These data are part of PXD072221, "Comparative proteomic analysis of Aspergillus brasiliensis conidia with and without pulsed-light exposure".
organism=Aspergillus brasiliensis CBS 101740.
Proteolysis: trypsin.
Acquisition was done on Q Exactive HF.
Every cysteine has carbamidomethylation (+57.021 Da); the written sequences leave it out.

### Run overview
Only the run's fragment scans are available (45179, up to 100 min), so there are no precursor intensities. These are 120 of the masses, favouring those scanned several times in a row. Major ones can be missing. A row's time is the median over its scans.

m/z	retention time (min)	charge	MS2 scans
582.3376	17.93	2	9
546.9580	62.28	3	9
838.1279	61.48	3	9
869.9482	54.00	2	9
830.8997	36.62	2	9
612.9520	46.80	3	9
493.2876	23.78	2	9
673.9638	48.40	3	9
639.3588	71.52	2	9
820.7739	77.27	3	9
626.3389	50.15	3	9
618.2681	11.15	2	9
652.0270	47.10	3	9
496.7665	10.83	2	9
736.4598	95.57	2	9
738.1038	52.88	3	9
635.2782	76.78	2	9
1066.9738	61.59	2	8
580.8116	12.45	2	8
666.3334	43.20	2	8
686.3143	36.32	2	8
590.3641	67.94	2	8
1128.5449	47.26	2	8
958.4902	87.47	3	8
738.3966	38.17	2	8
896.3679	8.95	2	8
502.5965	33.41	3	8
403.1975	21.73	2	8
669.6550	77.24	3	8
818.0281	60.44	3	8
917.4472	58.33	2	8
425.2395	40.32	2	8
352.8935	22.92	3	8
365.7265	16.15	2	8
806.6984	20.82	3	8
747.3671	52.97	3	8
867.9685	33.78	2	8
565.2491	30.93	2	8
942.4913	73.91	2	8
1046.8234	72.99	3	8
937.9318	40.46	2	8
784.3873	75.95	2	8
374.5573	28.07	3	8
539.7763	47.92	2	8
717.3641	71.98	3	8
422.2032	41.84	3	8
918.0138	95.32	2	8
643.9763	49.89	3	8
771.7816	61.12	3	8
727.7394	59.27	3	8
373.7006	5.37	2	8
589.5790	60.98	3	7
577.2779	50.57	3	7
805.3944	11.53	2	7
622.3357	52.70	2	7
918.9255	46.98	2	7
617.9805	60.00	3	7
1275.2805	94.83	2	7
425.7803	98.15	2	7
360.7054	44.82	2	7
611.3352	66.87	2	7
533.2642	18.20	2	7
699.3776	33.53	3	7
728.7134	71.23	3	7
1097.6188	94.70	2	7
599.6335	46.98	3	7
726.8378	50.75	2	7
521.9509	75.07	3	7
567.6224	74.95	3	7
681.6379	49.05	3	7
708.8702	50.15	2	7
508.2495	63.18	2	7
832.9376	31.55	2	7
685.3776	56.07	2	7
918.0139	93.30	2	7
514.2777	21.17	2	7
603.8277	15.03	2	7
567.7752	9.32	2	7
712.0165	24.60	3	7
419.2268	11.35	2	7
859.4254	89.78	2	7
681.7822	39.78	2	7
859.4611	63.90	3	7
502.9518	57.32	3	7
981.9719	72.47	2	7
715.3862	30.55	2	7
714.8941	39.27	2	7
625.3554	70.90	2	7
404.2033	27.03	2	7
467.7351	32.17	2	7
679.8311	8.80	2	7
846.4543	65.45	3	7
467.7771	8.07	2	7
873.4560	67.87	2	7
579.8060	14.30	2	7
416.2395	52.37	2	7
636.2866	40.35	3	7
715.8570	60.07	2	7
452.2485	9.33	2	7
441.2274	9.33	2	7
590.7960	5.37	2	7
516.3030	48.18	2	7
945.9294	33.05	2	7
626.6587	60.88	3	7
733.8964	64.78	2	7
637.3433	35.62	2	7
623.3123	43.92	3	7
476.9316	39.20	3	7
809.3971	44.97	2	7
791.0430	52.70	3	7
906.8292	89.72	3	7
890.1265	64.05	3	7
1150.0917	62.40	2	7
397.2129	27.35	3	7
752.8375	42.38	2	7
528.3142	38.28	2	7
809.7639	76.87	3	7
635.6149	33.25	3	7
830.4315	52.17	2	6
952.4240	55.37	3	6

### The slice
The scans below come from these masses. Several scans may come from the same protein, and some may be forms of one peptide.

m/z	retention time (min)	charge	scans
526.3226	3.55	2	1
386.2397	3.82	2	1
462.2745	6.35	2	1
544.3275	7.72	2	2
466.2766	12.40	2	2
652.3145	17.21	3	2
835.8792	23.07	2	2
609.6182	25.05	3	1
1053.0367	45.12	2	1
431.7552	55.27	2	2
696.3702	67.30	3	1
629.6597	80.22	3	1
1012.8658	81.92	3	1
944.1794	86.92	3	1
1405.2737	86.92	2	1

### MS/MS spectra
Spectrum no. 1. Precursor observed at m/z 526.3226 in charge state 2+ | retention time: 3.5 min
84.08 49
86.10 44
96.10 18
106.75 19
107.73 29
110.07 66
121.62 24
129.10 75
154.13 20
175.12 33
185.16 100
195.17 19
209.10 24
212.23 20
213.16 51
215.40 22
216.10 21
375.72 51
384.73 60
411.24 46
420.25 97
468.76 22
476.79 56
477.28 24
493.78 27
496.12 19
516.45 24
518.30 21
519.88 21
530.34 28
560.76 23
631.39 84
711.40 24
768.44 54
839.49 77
Peptide: VLAHTQVRK, 99%
Source protein: Large ribosomal subunit protein uL3 (ASPBRDRAFT_192519, A0A1L9UXM0)
Fragment ions: y4 (530.34) | y5 (631.39) | y6 (768.44) | y6++ (384.73) | y7 (839.49) | y7++ (420.25) | y8++ (476.79) | b2 (213.16) | y1-H2O (129.10) | y6-H2O++ (375.72) | y7-H2O++ (411.24) | a2 (185.16) | internal AH (209.10) | imm. K-NH3 (84.08) | imm. L/I (86.10) | imm. H (110.07)

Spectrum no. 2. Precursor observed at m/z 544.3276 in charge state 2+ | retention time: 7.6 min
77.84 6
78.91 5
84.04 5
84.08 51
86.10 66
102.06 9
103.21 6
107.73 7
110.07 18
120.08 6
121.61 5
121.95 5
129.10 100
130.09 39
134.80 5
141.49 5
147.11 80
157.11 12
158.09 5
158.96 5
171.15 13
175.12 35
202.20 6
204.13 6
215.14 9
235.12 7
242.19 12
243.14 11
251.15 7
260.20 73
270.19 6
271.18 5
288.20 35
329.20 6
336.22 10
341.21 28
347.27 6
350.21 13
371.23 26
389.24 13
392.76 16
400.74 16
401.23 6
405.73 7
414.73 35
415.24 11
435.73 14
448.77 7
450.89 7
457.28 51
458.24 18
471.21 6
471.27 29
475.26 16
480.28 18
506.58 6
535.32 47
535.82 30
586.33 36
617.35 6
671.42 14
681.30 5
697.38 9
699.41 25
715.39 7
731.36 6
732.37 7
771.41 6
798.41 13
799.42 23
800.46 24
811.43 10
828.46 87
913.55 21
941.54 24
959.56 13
Peptide: RATEKIELK, 99%
Source protein: Large ribosomal subunit protein uL3 (ASPBRDRAFT_192519, A0A1L9UXM0)
Fragment ions: y1 (147.11) | y2 (260.20) | y3 (389.24) | b3 (329.20) | b4 (458.24) | b5 (586.33) | b6 (699.41) | b6++ (350.21) | b7 (828.46) | b7++ (414.73) | b8 (941.54) | b8++ (471.27) | y1-H2O (129.10) | y1-NH3 (130.09) | y2-H2O (242.19) | y3-H2O (371.23) | y8-H2O (913.55) | y8-H2O++ (457.28) | b6-H2O++ (341.21) | b7-NH3 (811.43) | b7-H2O++ (405.73) | a6 (671.42) | a7 (800.46) | parent-H2O++ (535.32) | parent-NH3++ (535.82) | internal IE-CO (215.14) | internal IE (243.14) | imm. E-H2O (84.04) | imm. K-NH3 (84.08) | imm. L/I (86.10) | imm. E (102.06)

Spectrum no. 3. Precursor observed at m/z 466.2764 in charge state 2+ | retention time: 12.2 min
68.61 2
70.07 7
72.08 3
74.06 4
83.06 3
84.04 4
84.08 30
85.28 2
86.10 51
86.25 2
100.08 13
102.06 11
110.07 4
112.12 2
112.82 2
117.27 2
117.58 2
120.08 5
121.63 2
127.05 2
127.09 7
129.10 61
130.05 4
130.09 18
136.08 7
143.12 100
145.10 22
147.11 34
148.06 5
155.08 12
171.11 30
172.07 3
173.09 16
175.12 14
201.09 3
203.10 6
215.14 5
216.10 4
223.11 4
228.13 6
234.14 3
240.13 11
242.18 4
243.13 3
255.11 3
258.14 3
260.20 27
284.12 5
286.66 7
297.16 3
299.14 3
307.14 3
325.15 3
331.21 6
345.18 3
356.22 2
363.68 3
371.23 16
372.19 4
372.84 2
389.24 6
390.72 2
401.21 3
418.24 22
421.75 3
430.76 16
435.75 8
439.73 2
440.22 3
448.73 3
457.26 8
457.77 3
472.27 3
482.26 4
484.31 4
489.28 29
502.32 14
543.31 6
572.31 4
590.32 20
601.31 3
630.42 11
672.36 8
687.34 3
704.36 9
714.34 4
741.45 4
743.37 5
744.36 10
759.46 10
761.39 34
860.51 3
Relative to scan 2, the neutral mass is about 156.10 Da lighter. Shared peaks include scan 2's y1, y2 and y3. Moved by the same mass: scan 2's b3 to 173.09 (b2 here), b6 to 543.31 (b5 here), b7 to 672.36 (b6 here).
Peptide: ATEKIELK, 99%
Source protein: Large ribosomal subunit protein uL3 (ASPBRDRAFT_192519, A0A1L9UXM0)
Fragment ions: y1 (147.11) | y2 (260.20) | y3 (389.24) | y4 (502.32) | y5 (630.42) | y6 (759.46) | y7 (860.51) | y7++ (430.76) | b2 (173.09) | b5 (543.31) | b6 (672.36) | y1-H2O (129.10) | y1-NH3 (130.09) | y2-H2O (242.18) | y3-H2O (371.23) | y4-H2O (484.31) | y6-H2O (741.45) | y7-H2O++ (421.75) | b2-H2O (155.08) | b3-H2O (284.12) | a2 (145.10) | parent-NH3++ (457.77) | imm. T (74.06) | imm. E-H2O (84.04) | imm. K-NH3 (84.08) | imm. L/I (86.10) | imm. E (102.06)
Apparently also in the isolation window: GLGNTASGVR/2 at m/z 466.25, with b2 (171.11) | y1 (175.12) | b3 (228.13) | y3 (331.21) | y4 (418.24) | y5 (489.28) | y6 (590.32) | y7 (704.36) | y8 (761.39)

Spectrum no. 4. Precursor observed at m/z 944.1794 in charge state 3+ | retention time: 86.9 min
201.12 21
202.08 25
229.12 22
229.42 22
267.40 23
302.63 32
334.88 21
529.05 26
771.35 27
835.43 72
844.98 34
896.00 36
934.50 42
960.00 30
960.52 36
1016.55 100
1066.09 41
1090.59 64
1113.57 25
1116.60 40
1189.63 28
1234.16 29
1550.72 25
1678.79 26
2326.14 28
Peptide: EVVEAATVIETPPLVAVGVVGYIETPR with a sodium ion in place of a proton (+21.982 Da); the site is not settled, 40%; none of these, 60%
Source protein: Large ribosomal subunit protein uL3 (ASPBRDRAFT_192519, A0A1L9UXM0), if the peptide is right
Fragment ions: y7 (835.43) | y8 (934.50) | y10 (1090.59) | y18++ (960.00) | y19++ (1016.55) | y20++ (1066.09) | y21++ (1116.60) | b2 (229.12) | a2 (201.12)

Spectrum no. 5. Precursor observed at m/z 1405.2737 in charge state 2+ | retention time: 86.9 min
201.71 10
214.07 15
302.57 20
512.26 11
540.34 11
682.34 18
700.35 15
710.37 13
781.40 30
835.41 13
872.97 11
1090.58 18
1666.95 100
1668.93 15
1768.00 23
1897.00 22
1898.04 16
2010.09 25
Peptide: EVVEAATVIETPPLVAVGVVGYIETPR picked at isotope +1, 60%; none of these, 40%
Source protein: Large ribosomal subunit protein uL3 (ASPBRDRAFT_192519, A0A1L9UXM0), if the peptide is right
Fragment ions: y7 (835.41) | y10 (1090.58) | y16 (1666.95) | y17 (1768.00) | y18 (1897.00) | y19 (2010.09) | b7 (700.35) | b7-H2O (682.34) | b8-H2O (781.40)

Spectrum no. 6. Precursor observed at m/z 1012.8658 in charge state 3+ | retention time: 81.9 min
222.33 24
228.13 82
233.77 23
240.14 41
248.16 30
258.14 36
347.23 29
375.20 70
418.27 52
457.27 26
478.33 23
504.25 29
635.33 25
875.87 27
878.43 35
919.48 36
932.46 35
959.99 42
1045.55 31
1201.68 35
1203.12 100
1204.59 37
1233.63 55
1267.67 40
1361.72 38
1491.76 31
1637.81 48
Peptide: NLFEKPIEIDSIFEKDEMIDVIAVTK, 90%
Source protein: Large ribosomal subunit protein uL3 (ASPBRDRAFT_192519, A0A1L9UXM0)
Fragment ions: y2 (248.16) | y3 (347.23) | y4 (418.27) | y11 (1233.63) | y12 (1361.72) | y16++ (919.48) | y21++ (1203.12) | b2 (228.13) | b3 (375.20) | b4 (504.25) | b16++ (959.99) | b11-NH3++ (635.33) | internal EK-H2O (240.14) | internal EK (258.14)

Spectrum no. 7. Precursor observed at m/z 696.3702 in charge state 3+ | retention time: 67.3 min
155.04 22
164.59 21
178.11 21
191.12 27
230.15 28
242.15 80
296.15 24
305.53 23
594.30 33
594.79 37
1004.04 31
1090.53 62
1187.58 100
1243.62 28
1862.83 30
Peptide: LQIVESTKPPGFDAWLER picked at isotope +1, 60%; none of these, 40%
Source protein: NADH-ubiquinone oxidoreductase 299 kDa subunit (ASPBRDRAFT_169948, A0A1L9UWY3), if the peptide is right
Fragment ions: y9 (1090.53) | y10 (1187.58) | y10++ (594.30) | b2 (242.15) | internal TK (230.15) | y10++ isotope (594.79)

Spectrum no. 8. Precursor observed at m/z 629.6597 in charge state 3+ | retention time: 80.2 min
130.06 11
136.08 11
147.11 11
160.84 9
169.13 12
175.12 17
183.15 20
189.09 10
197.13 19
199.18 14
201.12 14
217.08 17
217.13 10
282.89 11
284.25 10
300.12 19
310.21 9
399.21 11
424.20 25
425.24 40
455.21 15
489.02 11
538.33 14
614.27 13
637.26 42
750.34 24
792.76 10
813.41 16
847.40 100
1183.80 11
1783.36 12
Peptide: no peptide assigned

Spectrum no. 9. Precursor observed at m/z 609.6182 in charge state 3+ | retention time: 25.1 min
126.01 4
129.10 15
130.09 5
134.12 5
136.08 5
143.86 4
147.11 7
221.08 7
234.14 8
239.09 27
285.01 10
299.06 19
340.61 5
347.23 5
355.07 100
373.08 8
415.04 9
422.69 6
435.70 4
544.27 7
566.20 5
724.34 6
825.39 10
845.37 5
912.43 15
Peptide: VGKGSDEGNASTDFDISK, 90%
Source protein: Large ribosomal subunit protein uL3 (ASPBRDRAFT_192519, A0A1L9UXM0)
Fragment ions: y1 (147.11) | y2 (234.14) | y3 (347.23) | y6 (724.34) | y7 (825.39) | y8 (912.43) | b6 (544.27) | b9++ (422.69) | y1-NH3 (130.09) | a2 (129.10)

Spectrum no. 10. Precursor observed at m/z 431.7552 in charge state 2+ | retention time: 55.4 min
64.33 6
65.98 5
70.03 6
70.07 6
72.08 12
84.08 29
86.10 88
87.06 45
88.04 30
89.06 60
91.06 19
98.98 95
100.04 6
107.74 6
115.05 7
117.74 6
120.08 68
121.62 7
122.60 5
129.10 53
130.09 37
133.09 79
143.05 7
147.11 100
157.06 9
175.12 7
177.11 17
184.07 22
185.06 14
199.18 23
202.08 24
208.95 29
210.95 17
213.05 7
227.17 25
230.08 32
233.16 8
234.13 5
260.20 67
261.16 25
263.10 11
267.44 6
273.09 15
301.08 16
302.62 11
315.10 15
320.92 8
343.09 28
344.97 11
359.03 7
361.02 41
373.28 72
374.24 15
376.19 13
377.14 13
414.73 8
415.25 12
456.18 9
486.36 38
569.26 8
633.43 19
Peptide: NDFILLK, 98%
Source protein: Large ribosomal subunit protein uL3 (ASPBRDRAFT_192519, A0A1L9UXM0)
Fragment ions: y1 (147.11) | y2 (260.20) | y3 (373.28) | y4 (486.36) | y5 (633.43) | b2 (230.08) | b3 (377.14) | y1-H2O (129.10) | y1-NH3 (130.09) | b2-NH3 (213.05) | a1 (87.06) | a2 (202.08) | internal IL-CO (199.18) | internal IL (227.17) | internal FI-CO (233.16) | internal FI (261.16) | internal DF (263.10) | internal FIL (374.24) | internal DFI (376.19) | imm. K-NH3 (84.08) | imm. L/I (86.10) | imm. D (88.04) | imm. F (120.08)

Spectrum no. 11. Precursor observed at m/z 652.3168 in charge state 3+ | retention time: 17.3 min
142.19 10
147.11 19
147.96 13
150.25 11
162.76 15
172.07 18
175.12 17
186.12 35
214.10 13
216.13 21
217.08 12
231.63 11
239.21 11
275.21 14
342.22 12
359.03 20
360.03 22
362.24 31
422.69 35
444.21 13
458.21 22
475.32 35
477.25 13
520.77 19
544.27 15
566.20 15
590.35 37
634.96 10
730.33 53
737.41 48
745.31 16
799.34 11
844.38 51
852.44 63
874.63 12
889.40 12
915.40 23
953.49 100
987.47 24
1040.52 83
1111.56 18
Compared with scan 9, the neutral mass is about 128.10 Da heavier. Recurring here: scan 9's b6, b9++ and y1. Shifted by that mass: scan 9's y2 to 362.24 (y3 here), y3 to 475.32 (y4 here), y6 to 852.44 (y7 here), y7 to 953.49 (y8 here), y8 to 1040.52 (y9 here).
Peptide: VGKGSDEGNASTDFDISKK, 99%
Source protein: Large ribosomal subunit protein uL3 (ASPBRDRAFT_192519, A0A1L9UXM0)
Fragment ions: y1 (147.11) | y2 (275.21) | y3 (362.24) | y4 (475.32) | y5 (590.35) | y6 (737.41) | y7 (852.44) | y8 (953.49) | y8++ (477.25) | y9 (1040.52) | y9++ (520.77) | y10 (1111.56) | b4 (342.22) | b6 (544.27) | b8 (730.33) | b9 (844.38) | b9++ (422.69) | b10 (915.40) | b10++ (458.21) | internal GN (172.07) | internal GK (186.12) | internal SK (216.13) | internal TD (217.08)

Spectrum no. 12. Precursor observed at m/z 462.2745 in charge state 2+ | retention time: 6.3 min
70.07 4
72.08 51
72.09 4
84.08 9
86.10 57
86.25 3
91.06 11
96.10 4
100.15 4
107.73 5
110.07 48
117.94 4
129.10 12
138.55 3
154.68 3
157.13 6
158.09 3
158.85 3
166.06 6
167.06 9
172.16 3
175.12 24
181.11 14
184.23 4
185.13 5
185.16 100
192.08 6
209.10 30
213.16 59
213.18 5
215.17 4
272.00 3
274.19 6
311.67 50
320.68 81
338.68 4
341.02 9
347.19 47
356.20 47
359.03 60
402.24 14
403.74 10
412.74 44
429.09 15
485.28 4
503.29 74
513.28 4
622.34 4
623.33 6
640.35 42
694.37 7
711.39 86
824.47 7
Relative to scan 1, this peptide measures about 128.10 Da lighter. Recurring here: that scan's b2. Moved by the same mass, divided by the ion's charge: scan 1's y4 to 402.24 (y3 here), y5 to 503.29 (y4 here), y6 to 640.35 (y5 here), y6++ to 320.68 (y5++ here), y7 to 711.39 (y6 here).
Peptide: VLAHTQVR, 99%
Source protein: Large ribosomal subunit protein uL3 (ASPBRDRAFT_192519, A0A1L9UXM0)
Fragment ions: y1 (175.12) | y2 (274.19) | y3 (402.24) | y4 (503.29) | y5 (640.35) | y5++ (320.68) | y6 (711.39) | y6++ (356.20) | y7 (824.47) | y7++ (412.74) | b2 (213.16) | y1-NH3 (158.09) | y5-H2O (622.34) | y5-NH3 (623.33) | y5-H2O++ (311.67) | y6-H2O++ (347.19) | y7-H2O++ (403.74) | a2 (185.16) | internal LA-CO (157.13) | internal AH-CO (181.11) | internal LA (185.13) | internal AH (209.10) | imm. V (72.08) | imm. L/I (86.10) | imm. H (110.07)

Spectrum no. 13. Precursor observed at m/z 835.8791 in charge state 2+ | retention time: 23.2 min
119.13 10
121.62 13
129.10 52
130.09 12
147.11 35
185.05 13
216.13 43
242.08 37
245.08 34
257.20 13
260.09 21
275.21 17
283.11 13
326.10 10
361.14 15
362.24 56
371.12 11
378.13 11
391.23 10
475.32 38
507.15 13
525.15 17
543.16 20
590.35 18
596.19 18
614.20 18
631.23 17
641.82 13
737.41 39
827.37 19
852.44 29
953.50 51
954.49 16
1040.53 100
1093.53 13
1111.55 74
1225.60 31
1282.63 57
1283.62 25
Relative to scan 11, this peptide measures about 284.18 Da lighter. The peaks in common include scan 11's y3, y4, y5, y6, y7, y8, y9 and y10. Shifted by that mass: scan 11's b6 to 260.09 (b3 here).
Peptide: GSDEGNASTDFDISKK, 99%
Source protein: Large ribosomal subunit protein uL3 (ASPBRDRAFT_192519, A0A1L9UXM0)
Fragment ions: y1 (147.11) | y2 (275.21) | y3 (362.24) | y4 (475.32) | y5 (590.35) | y6 (737.41) | y7 (852.44) | y8 (953.50) | y9 (1040.53) | y10 (1111.55) | y11 (1225.60) | y12 (1282.63) | y12++ (641.82) | b3 (260.09) | b7 (631.23) | y1-H2O (129.10) | y1-NH3 (130.09) | y2-H2O (257.20) | y10-H2O (1093.53) | b3-H2O (242.08) | b4-H2O (371.12) | b6-NH3 (543.16) | b7-NH3 (614.20) | parent-NH3++ (827.37) | internal SK (216.13) | internal DE (245.08) | internal DFD (378.13)

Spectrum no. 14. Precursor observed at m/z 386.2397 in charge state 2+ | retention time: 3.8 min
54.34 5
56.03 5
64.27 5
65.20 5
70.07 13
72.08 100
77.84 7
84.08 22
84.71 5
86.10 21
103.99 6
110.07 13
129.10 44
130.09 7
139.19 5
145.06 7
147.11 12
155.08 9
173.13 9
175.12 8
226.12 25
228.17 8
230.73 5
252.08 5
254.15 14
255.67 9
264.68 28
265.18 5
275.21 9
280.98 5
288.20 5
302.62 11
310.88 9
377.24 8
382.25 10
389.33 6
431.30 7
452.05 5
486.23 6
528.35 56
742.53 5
Peptide: GSVPGVKK, 85%; none of these, 15%
Source protein: Large ribosomal subunit protein uL3 (ASPBRDRAFT_192519, A0A1L9UXM0)
Fragment ions: y1 (147.11) | y2 (275.21) | y4 (431.30) | y5 (528.35) | y5++ (264.68) | b2 (145.06) | y1-H2O (129.10) | y1-NH3 (130.09) | b3-H2O (226.12) | parent-H2O++ (377.24) | internal PG (155.08) | internal VK (228.17) | internal VPG (254.15) | internal PGVK (382.25) | imm. P (70.07) | imm. V (72.08) | imm. K-NH3 (84.08)

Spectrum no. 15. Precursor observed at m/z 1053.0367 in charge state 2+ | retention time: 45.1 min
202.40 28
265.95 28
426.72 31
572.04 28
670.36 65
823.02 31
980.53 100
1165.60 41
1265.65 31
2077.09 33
Peptide: QGQNGAANVVNAPGGVPGLNNR picked at isotope +1, 55%; none of these, 45%
Source protein: PSP1 C-terminal domain-containing protein (ASPBRDRAFT_193761, A0A1L9UU31), if the peptide is right
Fragment ions: y6 (670.36) | y10 (980.53) | y12 (1165.60)

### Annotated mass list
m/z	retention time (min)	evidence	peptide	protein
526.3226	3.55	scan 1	VLAHTQVRK	Large ribosomal subunit protein uL3 (A0A1L9UXM0)
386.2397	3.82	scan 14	GSVPGVKK	Large ribosomal subunit protein uL3 (A0A1L9UXM0)
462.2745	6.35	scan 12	VLAHTQVR	Large ribosomal subunit protein uL3 (A0A1L9UXM0)
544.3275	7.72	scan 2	RATEKIELK	Large ribosomal subunit protein uL3 (A0A1L9UXM0)
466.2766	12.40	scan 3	ATEKIELK	Large ribosomal subunit protein uL3 (A0A1L9UXM0)
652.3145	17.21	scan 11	VGKGSDEGNASTDFDISKK	Large ribosomal subunit protein uL3 (A0A1L9UXM0)
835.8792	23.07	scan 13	GSDEGNASTDFDISKK	Large ribosomal subunit protein uL3 (A0A1L9UXM0)
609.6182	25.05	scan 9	VGKGSDEGNASTDFDISK	Large ribosomal subunit protein uL3 (A0A1L9UXM0)
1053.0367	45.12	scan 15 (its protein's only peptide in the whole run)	QGQNGAANVVNAPGGVPGLNNR picked at isotope +1 (uncertain)	PSP1 C-terminal domain-containing protein (A0A1L9UU31), if the peptide is right (rests on one peptide)
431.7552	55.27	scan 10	NDFILLK	Large ribosomal subunit protein uL3 (A0A1L9UXM0)
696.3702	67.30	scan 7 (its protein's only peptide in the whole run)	LQIVESTKPPGFDAWLER picked at isotope +1 (uncertain)	NADH-ubiquinone oxidoreductase 299 kDa subunit (A0A1L9UWY3), if the peptide is right (rests on one peptide)
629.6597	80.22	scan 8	unknown	-
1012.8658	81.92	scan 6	NLFEKPIEIDSIFEKDEMIDVIAVTK	Large ribosomal subunit protein uL3 (A0A1L9UXM0)
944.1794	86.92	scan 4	EVVEAATVIETPPLVAVGVVGYIETPR + a sodium ion in place of a proton (+21.982 Da) (site open) (only a guess)	Large ribosomal subunit protein uL3 (A0A1L9UXM0), if the peptide is right
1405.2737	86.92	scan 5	EVVEAATVIETPPLVAVGVVGYIETPR picked at isotope +1 (uncertain)	Large ribosomal subunit protein uL3 (A0A1L9UXM0), if the peptide is right

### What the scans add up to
- Scans 1, 2, 3, 6, 9, 10, 11, 12, 13 and 14: 10 peptides of Large ribosomal subunit protein uL3 (ASPBRDRAFT_192519, A0A1L9UXM0). These scans cover residues 186-194, 223-248, 311-329, 345-359 and 375-383 of its 417 residues. Scans 4 and 5 may belong here too.